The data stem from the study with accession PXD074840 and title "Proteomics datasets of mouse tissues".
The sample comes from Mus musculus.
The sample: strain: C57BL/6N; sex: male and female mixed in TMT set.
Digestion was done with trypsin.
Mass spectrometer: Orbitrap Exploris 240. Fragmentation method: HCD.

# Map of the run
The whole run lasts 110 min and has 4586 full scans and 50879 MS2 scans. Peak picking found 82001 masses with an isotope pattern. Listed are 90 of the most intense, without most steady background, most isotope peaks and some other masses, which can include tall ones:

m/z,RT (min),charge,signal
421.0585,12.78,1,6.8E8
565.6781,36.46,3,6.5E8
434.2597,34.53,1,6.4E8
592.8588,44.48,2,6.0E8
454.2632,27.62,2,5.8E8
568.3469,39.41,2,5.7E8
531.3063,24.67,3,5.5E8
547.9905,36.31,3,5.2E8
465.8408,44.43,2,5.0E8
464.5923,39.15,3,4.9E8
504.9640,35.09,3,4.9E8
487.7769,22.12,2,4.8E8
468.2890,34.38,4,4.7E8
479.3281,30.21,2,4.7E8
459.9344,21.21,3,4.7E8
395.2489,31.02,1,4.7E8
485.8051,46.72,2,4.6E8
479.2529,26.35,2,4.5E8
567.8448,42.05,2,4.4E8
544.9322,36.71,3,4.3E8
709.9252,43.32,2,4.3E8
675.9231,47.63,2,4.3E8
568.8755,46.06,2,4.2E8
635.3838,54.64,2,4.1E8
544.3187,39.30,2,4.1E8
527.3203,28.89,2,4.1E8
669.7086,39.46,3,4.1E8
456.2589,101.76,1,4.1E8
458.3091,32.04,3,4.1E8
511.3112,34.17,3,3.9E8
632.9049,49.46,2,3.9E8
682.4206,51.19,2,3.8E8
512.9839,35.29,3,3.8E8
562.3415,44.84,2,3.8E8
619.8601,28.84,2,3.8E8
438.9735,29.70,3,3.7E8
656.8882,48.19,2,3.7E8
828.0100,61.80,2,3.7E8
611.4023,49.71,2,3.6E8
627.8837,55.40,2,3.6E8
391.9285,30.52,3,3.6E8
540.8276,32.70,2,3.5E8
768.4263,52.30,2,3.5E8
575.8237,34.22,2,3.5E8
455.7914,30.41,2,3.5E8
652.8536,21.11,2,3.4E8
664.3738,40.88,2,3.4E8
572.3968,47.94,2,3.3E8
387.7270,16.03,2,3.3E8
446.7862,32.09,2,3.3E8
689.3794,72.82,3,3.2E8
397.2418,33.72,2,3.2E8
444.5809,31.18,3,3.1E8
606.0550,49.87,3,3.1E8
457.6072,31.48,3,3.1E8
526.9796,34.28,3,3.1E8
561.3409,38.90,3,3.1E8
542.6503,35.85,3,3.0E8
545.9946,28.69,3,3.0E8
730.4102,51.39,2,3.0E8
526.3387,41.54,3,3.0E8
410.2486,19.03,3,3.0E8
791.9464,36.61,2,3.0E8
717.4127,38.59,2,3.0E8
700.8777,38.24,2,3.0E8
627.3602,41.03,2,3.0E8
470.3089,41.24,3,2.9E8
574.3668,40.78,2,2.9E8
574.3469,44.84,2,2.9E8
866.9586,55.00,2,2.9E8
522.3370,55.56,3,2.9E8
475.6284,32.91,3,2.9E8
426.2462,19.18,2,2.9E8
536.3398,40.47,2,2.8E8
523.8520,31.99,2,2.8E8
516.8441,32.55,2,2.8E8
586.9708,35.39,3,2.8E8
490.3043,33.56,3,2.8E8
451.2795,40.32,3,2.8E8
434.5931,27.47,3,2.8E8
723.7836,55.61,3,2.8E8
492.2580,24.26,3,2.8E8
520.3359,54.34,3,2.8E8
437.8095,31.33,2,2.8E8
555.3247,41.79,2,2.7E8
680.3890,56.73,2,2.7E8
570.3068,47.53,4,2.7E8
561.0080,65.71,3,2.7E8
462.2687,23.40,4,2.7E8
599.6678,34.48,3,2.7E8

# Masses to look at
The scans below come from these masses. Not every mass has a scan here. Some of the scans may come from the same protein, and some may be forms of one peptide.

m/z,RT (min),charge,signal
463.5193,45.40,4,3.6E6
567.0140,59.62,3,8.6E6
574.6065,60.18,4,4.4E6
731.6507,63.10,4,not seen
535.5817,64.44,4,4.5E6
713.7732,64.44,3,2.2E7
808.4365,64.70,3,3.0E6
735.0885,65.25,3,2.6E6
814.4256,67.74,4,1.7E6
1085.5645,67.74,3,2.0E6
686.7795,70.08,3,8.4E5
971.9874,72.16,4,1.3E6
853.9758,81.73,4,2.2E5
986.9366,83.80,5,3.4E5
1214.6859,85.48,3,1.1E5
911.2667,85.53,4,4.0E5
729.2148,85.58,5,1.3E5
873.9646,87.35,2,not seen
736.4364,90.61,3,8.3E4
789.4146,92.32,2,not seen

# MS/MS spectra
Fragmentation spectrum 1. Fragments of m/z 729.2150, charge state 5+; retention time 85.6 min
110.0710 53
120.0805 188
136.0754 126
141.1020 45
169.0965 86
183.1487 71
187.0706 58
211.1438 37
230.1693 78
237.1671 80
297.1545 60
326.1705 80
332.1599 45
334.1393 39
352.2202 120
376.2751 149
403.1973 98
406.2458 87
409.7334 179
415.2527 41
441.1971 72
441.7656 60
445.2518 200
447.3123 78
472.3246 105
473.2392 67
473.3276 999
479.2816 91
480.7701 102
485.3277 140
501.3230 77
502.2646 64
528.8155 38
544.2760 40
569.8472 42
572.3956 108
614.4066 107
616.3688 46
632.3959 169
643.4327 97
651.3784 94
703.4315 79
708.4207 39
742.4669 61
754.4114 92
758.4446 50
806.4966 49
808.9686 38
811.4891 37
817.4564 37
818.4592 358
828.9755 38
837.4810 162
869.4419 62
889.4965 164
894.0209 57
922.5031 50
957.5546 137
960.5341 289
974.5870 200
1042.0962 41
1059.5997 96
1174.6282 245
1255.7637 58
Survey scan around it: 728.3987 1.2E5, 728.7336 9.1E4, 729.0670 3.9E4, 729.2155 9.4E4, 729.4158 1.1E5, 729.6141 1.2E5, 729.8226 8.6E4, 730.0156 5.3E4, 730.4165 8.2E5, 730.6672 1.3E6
Shortlist:
- [TMT6plex]-ISALQSAGVVVSMSPAQLGTTIYK[TMT6plex]EFEK[TMT6plex] - very likely
Protein: Succinate--CoA ligase [ADP/GDP-forming] subunit alpha, mitochondrial (Suclg1, Q9WUM5)
Peak assignments: 376.28: y1+, 569.85: y5++, 651.38: y6++, 758.44: y8++, 808.97: y9++, 837.48: y10++, 894.02: y11++, 1042.10: y14++, 501.32: b3+, 614.41: b4+, 742.47: b5+, 957.55: b8+, 811.49: b6-H2O+, 473.33: a3+, 297.15: PAQ internal, 120.08: immonium F, 136.08: immonium Y, 230.17: tag ion

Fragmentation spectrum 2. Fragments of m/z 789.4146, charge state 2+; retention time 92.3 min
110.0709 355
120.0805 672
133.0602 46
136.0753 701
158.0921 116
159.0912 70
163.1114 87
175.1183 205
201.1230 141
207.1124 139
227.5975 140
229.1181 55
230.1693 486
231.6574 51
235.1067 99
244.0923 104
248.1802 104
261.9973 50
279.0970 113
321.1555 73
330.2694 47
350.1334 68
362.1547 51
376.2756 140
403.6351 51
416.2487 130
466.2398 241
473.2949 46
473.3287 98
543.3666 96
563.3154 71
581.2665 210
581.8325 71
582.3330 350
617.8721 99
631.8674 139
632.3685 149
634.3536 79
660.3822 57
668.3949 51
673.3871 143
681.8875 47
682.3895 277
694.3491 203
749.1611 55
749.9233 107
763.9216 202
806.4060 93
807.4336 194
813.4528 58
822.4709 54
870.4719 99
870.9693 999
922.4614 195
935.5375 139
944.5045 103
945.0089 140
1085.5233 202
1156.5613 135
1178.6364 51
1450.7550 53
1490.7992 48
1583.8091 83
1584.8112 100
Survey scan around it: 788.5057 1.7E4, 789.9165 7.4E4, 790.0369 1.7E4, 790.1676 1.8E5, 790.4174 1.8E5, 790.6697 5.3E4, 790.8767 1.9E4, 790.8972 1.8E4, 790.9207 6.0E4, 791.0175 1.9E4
Shortlist: none found

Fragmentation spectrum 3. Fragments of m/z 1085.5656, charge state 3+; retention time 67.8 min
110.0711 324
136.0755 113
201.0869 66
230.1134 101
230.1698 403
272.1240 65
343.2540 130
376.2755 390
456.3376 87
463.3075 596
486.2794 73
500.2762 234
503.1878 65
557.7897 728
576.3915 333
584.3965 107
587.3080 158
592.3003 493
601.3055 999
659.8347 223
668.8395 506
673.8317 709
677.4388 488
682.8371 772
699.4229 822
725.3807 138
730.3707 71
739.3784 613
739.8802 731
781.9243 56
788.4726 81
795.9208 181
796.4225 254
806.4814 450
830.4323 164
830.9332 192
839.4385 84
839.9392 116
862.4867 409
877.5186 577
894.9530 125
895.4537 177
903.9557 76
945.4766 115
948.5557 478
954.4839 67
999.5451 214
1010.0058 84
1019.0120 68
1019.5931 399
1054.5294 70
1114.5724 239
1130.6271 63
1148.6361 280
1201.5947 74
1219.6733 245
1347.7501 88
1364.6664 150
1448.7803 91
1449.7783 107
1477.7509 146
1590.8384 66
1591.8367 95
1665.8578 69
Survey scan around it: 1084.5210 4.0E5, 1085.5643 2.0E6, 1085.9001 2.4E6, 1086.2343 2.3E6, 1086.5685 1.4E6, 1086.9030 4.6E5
Shortlist:
- [TMT6plex]-LLQDYHDSYLLSETQAEAAAETLSK[TMT6plex] - near certain
Protein: Glutaminase liver isoform, mitochondrial (Gls2, Q571F8)
Peak assignments: 376.28: y1+, 463.31: y2+, 576.39: y3+, 677.44: y4+, 806.48: y5+, 877.52: y6+, 948.56: y7+, 1019.59: y8+, 1148.64: y9+, 1219.67: y10+, 1448.78: y12+, 343.25: b1+, 456.34: b2+, 584.40: b3+, 699.42: b4+, 862.49: b5+, 999.55: b6+, 500.28: b6++, 1114.57: b7+, 557.79: b7++, 1201.59: b8+, 601.31: b8++, 1364.67: b9+, 682.84: b9++, 1477.75: b10+, 739.38: b10++, 1590.84: b11+, 795.92: b11++, 839.44: b12++, 903.96: b13++, 954.48: b14++, 788.47: y5-H2O+, 1130.63: y9-H2O+, 592.30: b8-H2O++, 673.83: b9-H2O++, 730.37: b10-H2O++, 830.43: b12-H2O++, 894.95: b13-H2O++, 895.45: b13-NH3++, 945.48: b14-H2O++, 1010.01: b15-NH3++, 201.09: AE internal, 230.11: TQ internal, 272.12: AEA internal, 503.19: YHDS internal, 110.07: immonium H, 136.08: immonium Y, 230.17: tag ion, 739.88: b10++ isotope, 796.42: b11++ isotope, 830.93: b12-H2O++ isotope, 839.94: b12++ isotope, 1449.78: y12+ isotope, 1591.84: b11+ isotope

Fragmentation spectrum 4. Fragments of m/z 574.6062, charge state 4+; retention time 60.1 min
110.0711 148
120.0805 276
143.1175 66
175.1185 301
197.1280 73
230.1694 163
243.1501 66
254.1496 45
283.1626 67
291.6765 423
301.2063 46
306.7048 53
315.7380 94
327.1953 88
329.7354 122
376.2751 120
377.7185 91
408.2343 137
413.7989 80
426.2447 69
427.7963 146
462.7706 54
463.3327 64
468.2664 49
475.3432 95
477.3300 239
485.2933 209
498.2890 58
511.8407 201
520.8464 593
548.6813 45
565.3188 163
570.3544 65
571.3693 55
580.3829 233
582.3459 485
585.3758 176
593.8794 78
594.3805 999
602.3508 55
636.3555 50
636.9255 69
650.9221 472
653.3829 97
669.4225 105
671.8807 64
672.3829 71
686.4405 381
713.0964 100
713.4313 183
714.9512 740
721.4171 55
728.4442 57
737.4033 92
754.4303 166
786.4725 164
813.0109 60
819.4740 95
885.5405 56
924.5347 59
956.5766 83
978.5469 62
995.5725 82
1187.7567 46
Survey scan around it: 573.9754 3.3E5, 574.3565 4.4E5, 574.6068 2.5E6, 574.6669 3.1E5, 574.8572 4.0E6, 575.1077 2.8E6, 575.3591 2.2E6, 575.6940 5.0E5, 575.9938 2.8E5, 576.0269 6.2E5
Shortlist:
- [TMT6plex]-AK[TMT6plex]PVVSFIAGITAPPGRR - near certain
Protein: Succinate--CoA ligase [ADP/GDP-forming] subunit alpha, mitochondrial (Suclg1, Q9WUM5)
Peak assignments: 175.12: y1+, 485.29: y4+, 243.15: y4++, 582.35: y5+, 291.68: y5++, 653.38: y6+, 327.20: y6++, 754.43: y7+, 377.72: y7++, 924.53: y9+, 462.77: y9++, 995.57: y10+, 498.29: y10++, 671.88: y13++, 721.42: y14++, 819.47: y16++, 301.21: b1+, 329.74: b2++, 427.80: b4++, 477.33: b5++, 520.85: b6++, 1187.76: b7+, 594.38: b7++, 650.92: b8++, 686.44: b9++, 714.95: b10++, 468.27: y4-NH3+, 565.32: y5-NH3+, 283.16: y5-NH3++, 636.36: y6-NH3+, 737.40: y7-NH3+, 978.55: y10-NH3+, 511.84: b6-H2O++, 585.38: b7-H2O++, 813.01: b12-H2O++, 570.35: precursor-NH3++++, 197.13: PV internal, 408.23: PPGR internal, 120.08: immonium F, 230.17: tag ion, 672.38: y13++ isotope

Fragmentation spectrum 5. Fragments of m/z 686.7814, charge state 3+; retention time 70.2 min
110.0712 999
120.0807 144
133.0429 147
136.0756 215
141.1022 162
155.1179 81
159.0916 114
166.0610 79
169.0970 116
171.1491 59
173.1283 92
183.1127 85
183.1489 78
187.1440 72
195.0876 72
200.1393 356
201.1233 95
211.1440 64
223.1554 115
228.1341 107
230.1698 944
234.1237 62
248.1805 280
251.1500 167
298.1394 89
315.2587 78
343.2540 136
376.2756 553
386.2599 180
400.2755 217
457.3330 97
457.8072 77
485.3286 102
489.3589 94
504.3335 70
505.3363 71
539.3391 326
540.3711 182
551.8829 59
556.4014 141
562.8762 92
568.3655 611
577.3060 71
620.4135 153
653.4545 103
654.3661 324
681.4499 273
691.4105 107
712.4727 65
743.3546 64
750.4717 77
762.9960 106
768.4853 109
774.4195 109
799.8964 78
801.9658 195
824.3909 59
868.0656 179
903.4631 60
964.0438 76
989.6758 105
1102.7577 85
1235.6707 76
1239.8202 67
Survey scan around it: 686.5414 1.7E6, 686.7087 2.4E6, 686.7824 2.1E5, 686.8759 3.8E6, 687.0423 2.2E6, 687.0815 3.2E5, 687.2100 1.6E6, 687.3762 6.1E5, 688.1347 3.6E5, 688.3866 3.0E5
Shortlist:
- [TMT6plex]-DK[TMT6plex]VIPLIIQGFK[TMT6plex] - toss-up
- [TMT6plex]-AK[TMT6plex]SK[TMT6plex]HTDILK[TMT6plex] selected as M+1 - long shot
The fragments do not clearly separate these candidates.
Protein: Selenide, water dikinase 1 (Sephs1, Q8BH69), if the peptide is right
Peak assignments (first sequence): 376.28: y1+, 457.81: b4++, 562.88: b6++, 768.49: b10++, 505.34: y2-H2O+, 691.41: y4-NH3+, 120.08: immonium F, 230.17: tag ion

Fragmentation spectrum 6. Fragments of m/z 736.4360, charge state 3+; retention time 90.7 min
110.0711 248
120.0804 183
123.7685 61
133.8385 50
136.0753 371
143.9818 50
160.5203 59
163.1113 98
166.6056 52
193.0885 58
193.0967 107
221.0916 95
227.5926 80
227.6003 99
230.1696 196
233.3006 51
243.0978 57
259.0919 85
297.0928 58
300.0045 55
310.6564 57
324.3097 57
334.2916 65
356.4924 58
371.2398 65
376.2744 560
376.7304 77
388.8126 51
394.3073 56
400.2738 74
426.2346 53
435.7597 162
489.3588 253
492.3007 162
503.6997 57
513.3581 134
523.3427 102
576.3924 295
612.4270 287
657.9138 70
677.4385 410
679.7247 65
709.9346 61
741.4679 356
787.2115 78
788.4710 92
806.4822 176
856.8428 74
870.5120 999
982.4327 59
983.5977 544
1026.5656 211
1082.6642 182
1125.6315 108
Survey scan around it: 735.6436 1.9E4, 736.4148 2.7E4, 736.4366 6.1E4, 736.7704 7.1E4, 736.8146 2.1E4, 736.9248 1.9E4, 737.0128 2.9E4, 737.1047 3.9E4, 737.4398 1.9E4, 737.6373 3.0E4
Shortlist:
- [TMT6plex]-VAIVEELVVGYETSLK[TMT6plex] - near certain
Protein: N-alpha-acetyltransferase 15, NatA auxiliary subunit (Naa15, Q80UM3)
Peak assignments: 376.27: y1+, 489.36: y2+, 576.39: y3+, 677.44: y4+, 806.48: y5+, 1026.57: y7+, 1125.63: y8+, 400.27: b2+, 513.36: b3+, 612.43: b4+, 741.47: b5+, 870.51: b6+, 983.60: b7+, 1082.66: b8+, 788.47: y5-H2O+, 193.10: GY-CO internal, 221.09: GY internal, 259.09: EE internal, 136.08: immonium Y, 230.17: tag ion

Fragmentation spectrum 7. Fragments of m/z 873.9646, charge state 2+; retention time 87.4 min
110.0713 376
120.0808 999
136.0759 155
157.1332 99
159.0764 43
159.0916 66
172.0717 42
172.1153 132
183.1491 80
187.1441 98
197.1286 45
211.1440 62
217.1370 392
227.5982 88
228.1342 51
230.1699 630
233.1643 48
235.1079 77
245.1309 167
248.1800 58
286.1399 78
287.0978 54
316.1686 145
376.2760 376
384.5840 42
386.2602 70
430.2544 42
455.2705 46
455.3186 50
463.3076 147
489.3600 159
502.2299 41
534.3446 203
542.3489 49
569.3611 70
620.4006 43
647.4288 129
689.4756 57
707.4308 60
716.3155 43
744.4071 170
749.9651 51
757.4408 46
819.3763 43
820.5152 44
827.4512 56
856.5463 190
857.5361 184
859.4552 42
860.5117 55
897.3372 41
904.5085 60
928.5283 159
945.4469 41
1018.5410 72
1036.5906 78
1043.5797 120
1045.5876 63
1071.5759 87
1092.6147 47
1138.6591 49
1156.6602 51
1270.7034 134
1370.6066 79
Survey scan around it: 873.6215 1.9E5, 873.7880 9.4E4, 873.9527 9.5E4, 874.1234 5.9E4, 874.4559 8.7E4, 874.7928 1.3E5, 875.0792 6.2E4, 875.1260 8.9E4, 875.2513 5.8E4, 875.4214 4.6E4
Shortlist: unidentified

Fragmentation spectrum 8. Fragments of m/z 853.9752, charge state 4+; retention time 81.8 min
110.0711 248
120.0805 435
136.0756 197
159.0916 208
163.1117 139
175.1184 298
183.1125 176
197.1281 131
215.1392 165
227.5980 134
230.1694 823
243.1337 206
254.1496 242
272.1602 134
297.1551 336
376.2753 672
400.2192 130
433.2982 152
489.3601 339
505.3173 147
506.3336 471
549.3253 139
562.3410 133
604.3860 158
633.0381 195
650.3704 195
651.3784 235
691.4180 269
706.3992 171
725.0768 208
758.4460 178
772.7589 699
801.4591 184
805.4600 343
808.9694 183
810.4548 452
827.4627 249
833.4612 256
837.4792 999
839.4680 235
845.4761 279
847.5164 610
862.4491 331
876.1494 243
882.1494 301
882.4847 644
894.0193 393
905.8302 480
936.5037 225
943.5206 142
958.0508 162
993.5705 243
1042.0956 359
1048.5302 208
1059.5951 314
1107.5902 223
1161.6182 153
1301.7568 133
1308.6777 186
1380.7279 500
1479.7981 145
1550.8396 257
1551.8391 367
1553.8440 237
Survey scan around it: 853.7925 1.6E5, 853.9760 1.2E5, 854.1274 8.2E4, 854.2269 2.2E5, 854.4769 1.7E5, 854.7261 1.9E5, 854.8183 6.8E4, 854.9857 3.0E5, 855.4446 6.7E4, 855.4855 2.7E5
Compared with scan 1, this peptide measures about 229.17 Da lighter. The peaks in common include scan 1's y1+, y6++, y8++, y9++, y10++, y11++ and y14++. Moved by the same mass: that scan's b3+ to 272.16.
Shortlist:
- ISALQSAGVVVSMSPAQLGTTIYK[TMT6plex]EFEK[TMT6plex] - very likely
Protein: Succinate--CoA ligase [ADP/GDP-forming] subunit alpha, mitochondrial (Suclg1, Q9WUM5)
Peak assignments: 376.28: y1+, 505.32: y2+, 1301.76: y6+, 651.38: y6++, 758.45: y8++, 808.97: y9++, 837.48: y10++, 894.02: y11++, 958.05: y12++, 993.57: y13++, 1042.10: y14++, 272.16: b3+, 827.46: b9+, 183.11: b2-H2O+, 254.15: b3-H2O+, 297.16: PAQ internal, 400.22: SALQ internal, 650.37: YK[TMT6plex]E internal, 120.08: immonium F, 136.08: immonium Y, 230.17: tag ion

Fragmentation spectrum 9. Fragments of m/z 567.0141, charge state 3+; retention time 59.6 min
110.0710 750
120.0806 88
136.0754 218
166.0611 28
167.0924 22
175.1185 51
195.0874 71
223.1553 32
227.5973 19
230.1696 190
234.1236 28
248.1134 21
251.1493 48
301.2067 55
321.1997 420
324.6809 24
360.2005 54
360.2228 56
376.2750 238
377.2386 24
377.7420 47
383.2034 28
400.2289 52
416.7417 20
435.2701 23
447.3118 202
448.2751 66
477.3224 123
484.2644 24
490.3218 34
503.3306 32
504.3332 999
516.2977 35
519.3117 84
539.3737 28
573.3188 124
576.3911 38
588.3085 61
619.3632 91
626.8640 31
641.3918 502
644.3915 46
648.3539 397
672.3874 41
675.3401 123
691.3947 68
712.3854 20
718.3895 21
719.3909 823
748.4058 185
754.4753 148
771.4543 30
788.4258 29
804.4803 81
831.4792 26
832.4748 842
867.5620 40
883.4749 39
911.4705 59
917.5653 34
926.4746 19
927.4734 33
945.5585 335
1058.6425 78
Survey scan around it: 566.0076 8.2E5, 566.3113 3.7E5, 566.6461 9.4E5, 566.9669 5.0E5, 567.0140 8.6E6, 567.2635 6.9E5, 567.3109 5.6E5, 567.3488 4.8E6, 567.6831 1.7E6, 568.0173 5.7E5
Shortlist:
- [TMT6plex]-AFAEALLLHGAK[TMT6plex] - near certain
Protein: 15-hydroxyprostaglandin dehydrogenase [NAD(+)] (Hpgd, Q8VCC1)
Peak assignments: 376.28: y1+, 447.31: y2+, 504.33: y3+, 641.39: y4+, 321.20: y4++, 754.48: y5+, 377.74: y5++, 867.56: y6+, 301.21: b1+, 448.28: b2+, 519.31: b3+, 648.35: b4+, 719.39: b5+, 832.47: b6+, 945.56: b7+, 1058.64: b8+, 626.86: b10++, 691.39: a5+, 804.48: a6+, 917.57: a7+, 167.09: HG-CO internal, 195.09: HG internal, 223.16: LH-CO internal, 251.15: LH internal, 110.07: immonium H, 120.08: immonium F, 230.17: tag ion

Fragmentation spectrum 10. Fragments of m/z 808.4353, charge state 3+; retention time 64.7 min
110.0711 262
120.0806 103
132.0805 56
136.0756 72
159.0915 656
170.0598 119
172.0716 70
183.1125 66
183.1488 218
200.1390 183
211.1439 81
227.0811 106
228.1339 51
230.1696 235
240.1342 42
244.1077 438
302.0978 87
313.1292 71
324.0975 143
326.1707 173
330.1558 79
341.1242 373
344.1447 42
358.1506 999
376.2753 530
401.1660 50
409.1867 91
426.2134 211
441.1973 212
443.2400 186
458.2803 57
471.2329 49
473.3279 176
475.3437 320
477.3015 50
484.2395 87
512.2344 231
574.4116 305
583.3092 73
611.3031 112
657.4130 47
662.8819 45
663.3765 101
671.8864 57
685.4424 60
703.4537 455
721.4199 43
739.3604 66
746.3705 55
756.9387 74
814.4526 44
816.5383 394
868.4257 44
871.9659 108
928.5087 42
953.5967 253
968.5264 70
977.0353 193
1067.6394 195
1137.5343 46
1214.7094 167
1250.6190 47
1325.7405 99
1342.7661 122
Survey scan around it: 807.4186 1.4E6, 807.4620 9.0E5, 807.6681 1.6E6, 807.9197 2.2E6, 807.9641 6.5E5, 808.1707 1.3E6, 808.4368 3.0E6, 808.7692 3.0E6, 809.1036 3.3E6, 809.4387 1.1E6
Shortlist:
- WGNIPLDDAVQFNHLEVVK[TMT6plex] - near certain
Protein: Glutaminase liver isoform, mitochondrial (Gls2, Q571F8)
Peak assignments: 376.28: y1+, 475.34: y2+, 574.41: y3+, 703.45: y4+, 816.54: y5+, 953.60: y6+, 477.30: y6++, 1067.64: y7+, 1214.71: y8+, 1342.77: y9+, 671.89: y9++, 721.42: y10++, 756.94: y11++, 814.45: y12++, 871.97: y13++, 928.51: y14++, 977.04: y15++, 244.11: b2+, 358.15: b3+, 471.23: b4+, 685.44: y4-H2O+, 1325.74: y9-NH3+, 662.88: y9-H2O++, 663.38: y9-NH3++, 968.53: y15-NH3++, 341.12: b3-NH3+, 330.16: a3+, 443.24: a4+, 172.07: GN internal, 183.15: IP-CO internal, 200.14: NI-CO internal, 211.14: IP internal, 228.13: NI internal, 302.10: DDA internal, 326.17: PLD internal, 344.14: LDD internal, 401.17: DDAV internal, 441.20: PLDD internal, 512.23: PLDDA internal, 611.30: PLDDAV internal, 110.07: immonium H, 120.08: immonium F, 159.09: immonium W, 230.17: tag ion

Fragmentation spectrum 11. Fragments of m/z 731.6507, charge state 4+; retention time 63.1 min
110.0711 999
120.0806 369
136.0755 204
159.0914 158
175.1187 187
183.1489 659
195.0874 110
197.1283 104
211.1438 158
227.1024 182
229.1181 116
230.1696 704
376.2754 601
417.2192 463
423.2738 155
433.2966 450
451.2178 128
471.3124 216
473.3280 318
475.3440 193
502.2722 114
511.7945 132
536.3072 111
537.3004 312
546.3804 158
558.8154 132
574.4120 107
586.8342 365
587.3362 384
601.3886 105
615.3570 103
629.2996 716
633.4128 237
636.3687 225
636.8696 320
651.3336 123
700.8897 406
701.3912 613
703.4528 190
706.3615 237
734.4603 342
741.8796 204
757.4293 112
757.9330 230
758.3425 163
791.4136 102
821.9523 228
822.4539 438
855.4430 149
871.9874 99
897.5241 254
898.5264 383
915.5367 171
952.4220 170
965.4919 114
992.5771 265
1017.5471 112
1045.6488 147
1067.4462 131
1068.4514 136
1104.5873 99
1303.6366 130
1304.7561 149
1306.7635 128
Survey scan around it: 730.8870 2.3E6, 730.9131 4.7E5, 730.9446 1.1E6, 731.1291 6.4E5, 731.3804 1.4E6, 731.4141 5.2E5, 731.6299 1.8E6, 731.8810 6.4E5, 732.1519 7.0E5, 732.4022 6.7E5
Compared with scan 10, the neutral mass is about 500.29 Da heavier. Recurring here: scan 10's y1+, y2+, y3+ and y4+.
Shortlist:
- [TMT6plex]-DRWGNIPLDDAVQFNHLEVVK[TMT6plex] - very likely
Protein: Glutaminase liver isoform, mitochondrial (Gls2, Q571F8)
Peak assignments: 376.28: y1+, 475.34: y2+, 574.41: y3+, 703.45: y4+, 706.36: b10++, 741.88: b11++, 791.41: b12++, 855.44: b13++, 110.07: immonium H, 120.08: immonium F, 159.09: immonium W, 230.17: tag ion

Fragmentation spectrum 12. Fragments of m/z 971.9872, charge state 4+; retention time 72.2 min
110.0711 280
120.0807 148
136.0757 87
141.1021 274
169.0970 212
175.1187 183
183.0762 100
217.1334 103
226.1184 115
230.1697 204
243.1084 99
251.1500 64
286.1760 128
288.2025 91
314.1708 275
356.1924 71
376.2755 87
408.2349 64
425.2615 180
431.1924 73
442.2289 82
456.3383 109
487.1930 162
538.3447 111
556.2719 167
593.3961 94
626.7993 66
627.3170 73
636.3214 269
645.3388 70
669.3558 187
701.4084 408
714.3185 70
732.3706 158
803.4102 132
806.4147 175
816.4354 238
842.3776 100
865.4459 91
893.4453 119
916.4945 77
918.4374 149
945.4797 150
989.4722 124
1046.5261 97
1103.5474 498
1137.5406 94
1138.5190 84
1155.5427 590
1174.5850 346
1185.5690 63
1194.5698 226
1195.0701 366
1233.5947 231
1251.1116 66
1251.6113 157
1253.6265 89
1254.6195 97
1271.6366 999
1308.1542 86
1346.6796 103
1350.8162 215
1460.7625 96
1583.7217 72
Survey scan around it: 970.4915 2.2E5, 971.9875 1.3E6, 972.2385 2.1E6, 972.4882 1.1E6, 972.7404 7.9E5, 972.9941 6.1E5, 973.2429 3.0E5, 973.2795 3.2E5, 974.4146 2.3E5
Shortlist:
- [Acetyl]-SAIQNLHSFDPFADASK[TMT6plex]GDDLLPAGTEDYIHIR - near certain
Protein: Eukaryotic translation initiation factor 1 (Eif1, P48024)
Peak assignments: 175.12: y1+, 288.20: y2+, 425.26: y3+, 538.34: y4+, 701.41: y5+, 816.44: y6+, 945.48: y7+, 1046.53: y8+, 1103.55: y9+, 1174.59: y10+, 1271.64: y11+, 636.32: y11++, 314.17: b3+, 442.23: b4+, 556.27: b5+, 669.36: b6+, 806.41: b7+, 893.45: b8+, 1155.54: b10+, 626.80: b11++, 1194.57: b20++, 1251.11: b21++, 408.23: y3-NH3+, 1253.63: y11-H2O+, 1254.62: y11-NH3+, 627.32: y11-H2O++, 183.08: b2-H2O+, 1137.54: b10-H2O+, 1138.52: b10-NH3+, 1185.57: b20-H2O++, 286.18: a3+, 865.45: a8+, 141.10: PA-CO internal, 169.10: PA internal, 226.12: PAG internal, 243.11: QN internal, 251.15: LH internal, 356.19: IQN internal, 431.19: DPFA internal, 487.19: HSFD internal, 645.34: K[TMT6plex]GDD internal, 110.07: immonium H, 120.08: immonium F, 136.08: immonium Y, 230.17: tag ion, 1195.07: b20++ isotope, 1251.61: b21++ isotope

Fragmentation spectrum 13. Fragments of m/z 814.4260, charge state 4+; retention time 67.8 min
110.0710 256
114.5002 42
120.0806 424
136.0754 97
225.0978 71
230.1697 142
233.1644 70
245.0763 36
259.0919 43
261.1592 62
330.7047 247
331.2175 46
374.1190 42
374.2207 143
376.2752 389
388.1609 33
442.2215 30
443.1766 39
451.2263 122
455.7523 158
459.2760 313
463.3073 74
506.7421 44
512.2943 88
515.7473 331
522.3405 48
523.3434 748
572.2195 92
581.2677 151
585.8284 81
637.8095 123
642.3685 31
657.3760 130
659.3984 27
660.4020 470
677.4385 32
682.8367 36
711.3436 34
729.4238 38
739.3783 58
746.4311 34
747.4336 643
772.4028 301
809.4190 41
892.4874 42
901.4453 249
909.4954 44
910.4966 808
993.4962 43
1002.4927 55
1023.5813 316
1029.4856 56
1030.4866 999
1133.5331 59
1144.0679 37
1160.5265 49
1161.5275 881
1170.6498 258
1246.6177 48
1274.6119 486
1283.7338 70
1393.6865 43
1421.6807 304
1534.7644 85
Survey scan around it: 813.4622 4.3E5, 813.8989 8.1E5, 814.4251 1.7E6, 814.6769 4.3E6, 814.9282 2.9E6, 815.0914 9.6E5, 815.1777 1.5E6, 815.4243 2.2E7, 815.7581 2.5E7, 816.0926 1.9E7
The same neutral mass as scan 3, at another charge and at about the same time. The peaks in common include that scan's b9++, b10++, y1+, y2+ and y4+.
Shortlist:
- [TMT6plex]-LLQDYHDSYLLSETQAEAAAETLSK[TMT6plex] - toss-up
Protein: Glutaminase liver isoform, mitochondrial (Gls2, Q571F8), if the peptide is right
Peak assignments: 376.28: y1+, 463.31: y2+, 677.44: y4+, 682.84: b9++, 739.38: b10++, 110.07: immonium H, 136.08: immonium Y, 230.17: tag ion
Probably co-isolated: [TMT6plex]-TQPTDEEMLFIYSHFK[TMT6plex], charge 3, m/z 815.42; its peaks: 459.28: b2+, 523.34: y2+, 657.38: b4+, 660.40: y3+, 747.43: y4+, 772.40: b5+, 901.45: b6+, 910.50: y5+, 1023.58: y6+, 1030.49: b7+, 1161.53: b8+, 1170.65: y7+, 1274.61: b9+, 1283.73: y8+, 1421.68: b10+, 1534.76: b11+

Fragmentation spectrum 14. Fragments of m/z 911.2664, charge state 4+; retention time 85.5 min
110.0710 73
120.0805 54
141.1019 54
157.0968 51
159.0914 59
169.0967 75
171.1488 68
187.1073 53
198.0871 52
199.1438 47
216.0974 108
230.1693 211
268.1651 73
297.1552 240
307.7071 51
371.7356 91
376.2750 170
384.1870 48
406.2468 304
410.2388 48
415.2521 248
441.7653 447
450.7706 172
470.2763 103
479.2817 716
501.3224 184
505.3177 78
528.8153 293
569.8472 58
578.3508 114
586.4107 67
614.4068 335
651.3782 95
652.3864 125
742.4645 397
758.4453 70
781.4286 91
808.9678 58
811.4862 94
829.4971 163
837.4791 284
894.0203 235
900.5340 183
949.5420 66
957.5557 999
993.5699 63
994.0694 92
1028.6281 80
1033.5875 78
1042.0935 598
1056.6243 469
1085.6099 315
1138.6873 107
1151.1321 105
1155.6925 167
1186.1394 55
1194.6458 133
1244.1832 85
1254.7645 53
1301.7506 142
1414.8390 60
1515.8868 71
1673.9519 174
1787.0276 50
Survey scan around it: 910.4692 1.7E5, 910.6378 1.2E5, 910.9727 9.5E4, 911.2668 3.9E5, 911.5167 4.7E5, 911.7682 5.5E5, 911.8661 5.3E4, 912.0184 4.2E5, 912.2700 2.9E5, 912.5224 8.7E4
Same neutral mass as scan 1, in a different charge state and at about the same time. The peaks in common include scan 1's y1+, y5++, y6++, y8++, y9++, y10++, y11++ and y14++.
Shortlist:
- [TMT6plex]-ISALQSAGVVVSMSPAQLGTTIYK[TMT6plex]EFEK[TMT6plex] - near certain
Protein: Succinate--CoA ligase [ADP/GDP-forming] subunit alpha, mitochondrial (Suclg1, Q9WUM5)
Peak assignments: 376.28: y1+, 505.32: y2+, 652.39: y3+, 781.43: y4+, 1138.69: y5+, 569.85: y5++, 1301.75: y6+, 651.38: y6++, 1414.84: y7+, 1515.89: y8+, 758.45: y8++, 808.97: y9++, 1673.95: y10+, 837.48: y10++, 1787.03: y11+, 894.02: y11++, 993.57: y13++, 1042.09: y14++, 1085.61: y15++, 1151.13: y16++, 1194.65: y17++, 1244.18: y18++, 501.32: b3+, 614.41: b4+, 742.46: b5+, 829.50: b6+, 900.53: b7+, 957.56: b8+, 1056.62: b9+, 1155.69: b10+, 1254.76: b11+, 949.54: y12-NH3++, 1033.59: y14-NH3++, 1186.14: y17-NH3++, 811.49: b6-H2O+, 586.41: a4+, 1028.63: a9+, 141.10: PA-CO internal, 157.10: GV internal, 169.10: PA internal, 171.15: VV-CO internal, 187.11: VS internal, 198.09: QS-H2O internal, 199.14: VV internal, 216.10: QS internal, 297.16: PAQ internal, 384.19: SPAQ internal, 410.24: PAQL internal, 120.08: immonium F, 230.17: tag ion, 994.07: y13++ isotope

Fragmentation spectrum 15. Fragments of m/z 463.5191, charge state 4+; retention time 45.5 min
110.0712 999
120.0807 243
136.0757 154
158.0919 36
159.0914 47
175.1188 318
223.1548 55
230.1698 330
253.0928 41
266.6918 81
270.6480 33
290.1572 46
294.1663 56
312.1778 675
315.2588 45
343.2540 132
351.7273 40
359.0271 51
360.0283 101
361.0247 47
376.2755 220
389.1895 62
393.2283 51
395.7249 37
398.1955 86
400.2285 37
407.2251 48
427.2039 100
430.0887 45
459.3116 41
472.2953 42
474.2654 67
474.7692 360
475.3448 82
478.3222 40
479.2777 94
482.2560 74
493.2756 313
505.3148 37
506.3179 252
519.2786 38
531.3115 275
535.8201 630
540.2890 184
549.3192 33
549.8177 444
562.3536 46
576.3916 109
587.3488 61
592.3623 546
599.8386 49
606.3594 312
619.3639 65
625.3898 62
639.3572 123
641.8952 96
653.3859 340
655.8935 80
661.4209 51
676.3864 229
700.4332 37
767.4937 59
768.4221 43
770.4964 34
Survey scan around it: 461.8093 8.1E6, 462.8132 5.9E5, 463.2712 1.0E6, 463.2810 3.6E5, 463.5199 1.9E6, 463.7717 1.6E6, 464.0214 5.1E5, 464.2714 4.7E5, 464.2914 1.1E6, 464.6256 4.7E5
Shortlist:
- [TMT6plex]-LYFHIGETEK[TMT6plex]R - near certain
Protein: Transmembrane emp24 domain-containing protein 4 (Tmed4, Q8R1V4)
Peak assignments: 175.12: y1+, 266.69: y2++, 661.42: y3+, 474.77: y6++, 531.31: y7++, 599.84: y8++, 400.23: y8+++, 343.25: b1+, 506.32: b2+, 653.39: b3+, 395.72: b4++, 158.09: y1-NH3+, 315.26: a1+, 478.32: a2+, 625.39: a3+, 110.07: immonium H, 120.08: immonium F, 136.08: immonium Y, 230.17: tag ion

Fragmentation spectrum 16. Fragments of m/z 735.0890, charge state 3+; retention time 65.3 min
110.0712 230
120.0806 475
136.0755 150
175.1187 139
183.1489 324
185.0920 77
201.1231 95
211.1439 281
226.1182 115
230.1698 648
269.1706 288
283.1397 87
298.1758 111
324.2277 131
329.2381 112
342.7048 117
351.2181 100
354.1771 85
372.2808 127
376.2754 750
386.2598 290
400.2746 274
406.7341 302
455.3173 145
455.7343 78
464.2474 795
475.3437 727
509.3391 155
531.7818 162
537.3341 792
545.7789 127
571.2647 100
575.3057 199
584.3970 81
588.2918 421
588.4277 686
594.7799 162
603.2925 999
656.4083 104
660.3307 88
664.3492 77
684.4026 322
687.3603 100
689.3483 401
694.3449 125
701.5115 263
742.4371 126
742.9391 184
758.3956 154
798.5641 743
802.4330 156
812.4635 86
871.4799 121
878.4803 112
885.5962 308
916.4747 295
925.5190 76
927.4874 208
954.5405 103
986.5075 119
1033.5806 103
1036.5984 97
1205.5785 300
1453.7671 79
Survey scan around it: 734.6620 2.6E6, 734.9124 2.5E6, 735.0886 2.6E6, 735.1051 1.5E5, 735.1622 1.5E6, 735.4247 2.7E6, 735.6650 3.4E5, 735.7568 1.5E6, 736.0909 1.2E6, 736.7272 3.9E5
Shortlist:
- [TMT6plex]-GIHFQDYDISPLLVK[TMT6plex] - near certain
Protein: 15-hydroxyprostaglandin dehydrogenase [NAD(+)] (Hpgd, Q8VCC1)
Peak assignments: 376.28: y1+, 475.34: y2+, 588.43: y3+, 701.51: y4+, 798.56: y5+, 885.60: y6+, 400.27: b2+, 537.33: b3+, 269.17: b3++, 684.40: b4+, 342.70: b4++, 812.46: b5+, 406.73: b5++, 927.49: b6+, 464.25: b6++, 545.78: b7++, 1205.58: b8+, 603.29: b8++, 455.73: b6-NH3++, 594.78: b8-NH3++, 694.34: b10-H2O++, 372.28: a2+, 509.34: a3+, 656.41: a4+, 183.15: PL-CO internal, 185.09: SP internal, 201.12: IS internal, 211.14: PL internal, 298.18: ISP internal, 324.23: PLL internal, 110.07: immonium H, 120.08: immonium F, 136.08: immonium Y, 230.17: tag ion
Probably co-isolated: [TMT6plex]-VMDNLNLPK[TMT6plex]PQQIDIAVPANMR, charge 4, m/z 734.66; its peaks: 175.12: y1+, 575.31: b3+, 588.29: y5+, 687.36: y6+, 689.35: b4+, 758.40: y7+, 802.43: b5+, 871.48: y8+, 916.47: b6+, 986.51: y9+

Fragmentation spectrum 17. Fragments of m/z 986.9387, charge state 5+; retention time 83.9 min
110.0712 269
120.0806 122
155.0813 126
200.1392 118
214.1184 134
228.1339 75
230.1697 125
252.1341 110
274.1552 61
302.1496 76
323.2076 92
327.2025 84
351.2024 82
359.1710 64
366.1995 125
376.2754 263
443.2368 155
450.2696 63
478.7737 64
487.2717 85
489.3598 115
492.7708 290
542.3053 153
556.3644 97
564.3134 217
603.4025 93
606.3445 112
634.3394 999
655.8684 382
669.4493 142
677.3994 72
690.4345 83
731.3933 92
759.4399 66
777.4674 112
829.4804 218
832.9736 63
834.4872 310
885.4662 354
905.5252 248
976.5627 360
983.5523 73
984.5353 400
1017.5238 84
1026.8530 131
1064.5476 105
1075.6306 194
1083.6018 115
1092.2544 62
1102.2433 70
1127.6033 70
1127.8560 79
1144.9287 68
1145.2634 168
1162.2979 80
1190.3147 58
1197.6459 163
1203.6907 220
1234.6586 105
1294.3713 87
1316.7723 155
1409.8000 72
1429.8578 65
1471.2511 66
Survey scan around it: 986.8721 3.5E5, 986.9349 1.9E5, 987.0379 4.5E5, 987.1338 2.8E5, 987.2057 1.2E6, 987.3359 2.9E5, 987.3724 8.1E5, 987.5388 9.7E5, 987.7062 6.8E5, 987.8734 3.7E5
Shortlist:
- [TMT6plex]-LNVIC[Carbamidomethyl]PGFVDTPILESIEK[TMT6plex]EENMGQYIEYK[TMT6plex]DQIK[TMT6plex] selected as M+1 - toss-up
Protein: 15-hydroxyprostaglandin dehydrogenase [NAD(+)] (Hpgd, Q8VCC1), if the peptide is right
Peak assignments: 376.28: y1+, 489.36: y2+, 1092.25: y21+++, 1162.30: y23+++, 556.36: b3+, 669.45: b4+, 829.48: b5+, 983.55: b7+, 120.08: immonium F, 230.17: tag ion

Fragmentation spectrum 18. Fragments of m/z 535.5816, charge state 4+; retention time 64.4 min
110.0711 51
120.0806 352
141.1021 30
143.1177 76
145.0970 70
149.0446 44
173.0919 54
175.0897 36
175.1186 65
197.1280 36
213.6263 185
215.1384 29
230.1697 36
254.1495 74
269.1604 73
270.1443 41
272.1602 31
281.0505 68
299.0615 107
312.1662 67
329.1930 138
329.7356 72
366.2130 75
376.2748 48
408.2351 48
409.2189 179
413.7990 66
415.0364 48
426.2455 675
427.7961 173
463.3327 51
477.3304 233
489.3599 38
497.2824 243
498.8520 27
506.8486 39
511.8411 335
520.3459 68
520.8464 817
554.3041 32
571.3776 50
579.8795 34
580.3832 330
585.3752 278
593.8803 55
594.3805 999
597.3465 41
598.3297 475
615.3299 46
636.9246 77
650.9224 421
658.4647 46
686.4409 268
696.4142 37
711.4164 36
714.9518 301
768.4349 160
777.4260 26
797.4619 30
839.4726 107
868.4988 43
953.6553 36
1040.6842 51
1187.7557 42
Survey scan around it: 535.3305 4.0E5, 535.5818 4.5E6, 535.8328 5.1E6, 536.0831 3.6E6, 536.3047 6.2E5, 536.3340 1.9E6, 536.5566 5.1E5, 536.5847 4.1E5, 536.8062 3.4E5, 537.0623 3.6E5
Compared with scan 4, this peptide measures about 156.10 Da lighter. The peaks in common include scan 4's b5++, b6++, b7+, b7++, b8++, b9++, b10++ and y1+. Shifted by that mass, divided by the ion's charge: that scan's y4+ to 329.19 (y3+ here), y5+ to 426.25 (y4+ here), y5++ to 213.63 (y4++ here), y6+ to 497.28 (y5+ here), y7+ to 598.33 (y6+ here).
Shortlist:
- [TMT6plex]-AK[TMT6plex]PVVSFIAGITAPPGR - near certain
Protein: Succinate--CoA ligase [ADP/GDP-forming] subunit alpha, mitochondrial (Suclg1, Q9WUM5)
Peak assignments: 175.12: y1+, 329.19: y3+, 426.25: y4+, 213.63: y4++, 497.28: y5+, 598.33: y6+, 711.42: y7+, 768.43: y8+, 839.47: y9+, 658.46: b2+, 329.74: b2++, 427.80: b4++, 953.66: b5+, 477.33: b5++, 1040.68: b6+, 520.85: b6++, 1187.76: b7+, 594.38: b7++, 650.92: b8++, 686.44: b9++, 714.95: b10++, 312.17: y3-NH3+, 408.24: y4-H2O+, 409.22: y4-NH3+, 511.84: b6-H2O++, 585.38: b7-H2O++, 145.10: TA-CO internal, 173.09: TA internal, 197.13: PV internal, 215.14: IT internal, 254.15: GIT-H2O internal, 270.14: TAP internal, 272.16: GIT internal, 120.08: immonium F, 230.17: tag ion

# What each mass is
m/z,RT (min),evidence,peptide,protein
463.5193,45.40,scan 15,[TMT6plex]-LYFHIGETEK[TMT6plex]R,Tmed4
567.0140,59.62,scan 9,[TMT6plex]-AFAEALLLHGAK[TMT6plex],Hpgd
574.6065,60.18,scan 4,[TMT6plex]-AK[TMT6plex]PVVSFIAGITAPPGRR,Suclg1
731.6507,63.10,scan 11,[TMT6plex]-DRWGNIPLDDAVQFNHLEVVK[TMT6plex],Gls2
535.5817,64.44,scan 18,[TMT6plex]-AK[TMT6plex]PVVSFIAGITAPPGR,Suclg1
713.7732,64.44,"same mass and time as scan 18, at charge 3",[TMT6plex]-AK[TMT6plex]PVVSFIAGITAPPGR,Suclg1
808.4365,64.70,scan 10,WGNIPLDDAVQFNHLEVVK[TMT6plex],Gls2
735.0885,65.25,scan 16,[TMT6plex]-GIHFQDYDISPLLVK[TMT6plex],Hpgd
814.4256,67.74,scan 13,[TMT6plex]-LLQDYHDSYLLSETQAEAAAETLSK[TMT6plex] (uncertain),"Gls2, if the peptide is right"
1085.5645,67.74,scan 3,[TMT6plex]-LLQDYHDSYLLSETQAEAAAETLSK[TMT6plex],Gls2
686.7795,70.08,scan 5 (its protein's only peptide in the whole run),[TMT6plex]-DK[TMT6plex]VIPLIIQGFK[TMT6plex] (only a guess),"Sephs1, if the peptide is right (rests on one peptide)"
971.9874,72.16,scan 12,[Acetyl]-SAIQNLHSFDPFADASK[TMT6plex]GDDLLPAGTEDYIHIR,Eif1
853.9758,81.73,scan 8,ISALQSAGVVVSMSPAQLGTTIYK[TMT6plex]EFEK[TMT6plex],Suclg1
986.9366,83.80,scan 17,[TMT6plex]-LNVIC[Carbamidomethyl]PGFVDTPILESIEK[TMT6plex]EENMGQYIEYK[TMT6plex]DQIK[TMT6plex] selected as M+1 (uncertain),"Hpgd, if the peptide is right"
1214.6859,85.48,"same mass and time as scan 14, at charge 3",[TMT6plex]-ISALQSAGVVVSMSPAQLGTTIYK[TMT6plex]EFEK[TMT6plex],Suclg1
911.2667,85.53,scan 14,[TMT6plex]-ISALQSAGVVVSMSPAQLGTTIYK[TMT6plex]EFEK[TMT6plex],Suclg1
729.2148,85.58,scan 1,[TMT6plex]-ISALQSAGVVVSMSPAQLGTTIYK[TMT6plex]EFEK[TMT6plex],Suclg1
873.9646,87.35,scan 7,unknown,-
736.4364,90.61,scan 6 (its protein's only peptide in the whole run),[TMT6plex]-VAIVEELVVGYETSLK[TMT6plex],Naa15 (rests on one peptide)
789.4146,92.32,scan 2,unknown,-

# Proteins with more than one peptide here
- Scans 1, 4, 8, 14 and 18: 3 peptides of Succinate--CoA ligase [ADP/GDP-forming] subunit alpha, mitochondrial (Suclg1, Q9WUM5). These scans cover residues 279-296 and 315-342 of its 346 residues.
- Scans 3, 10 and 11: 3 peptides of Glutaminase liver isoform, mitochondrial (Gls2, Q571F8). These scans cover residues 550-595 of its 602 residues. Scan 13 may belong here too.
- Scans 9 and 16: 2 peptides of 15-hydroxyprostaglandin dehydrogenase [NAD(+)] (Hpgd, Q8VCC1). These scans cover residues 20-31 and 250-264 of its 269 residues. Scan 17 may belong here too.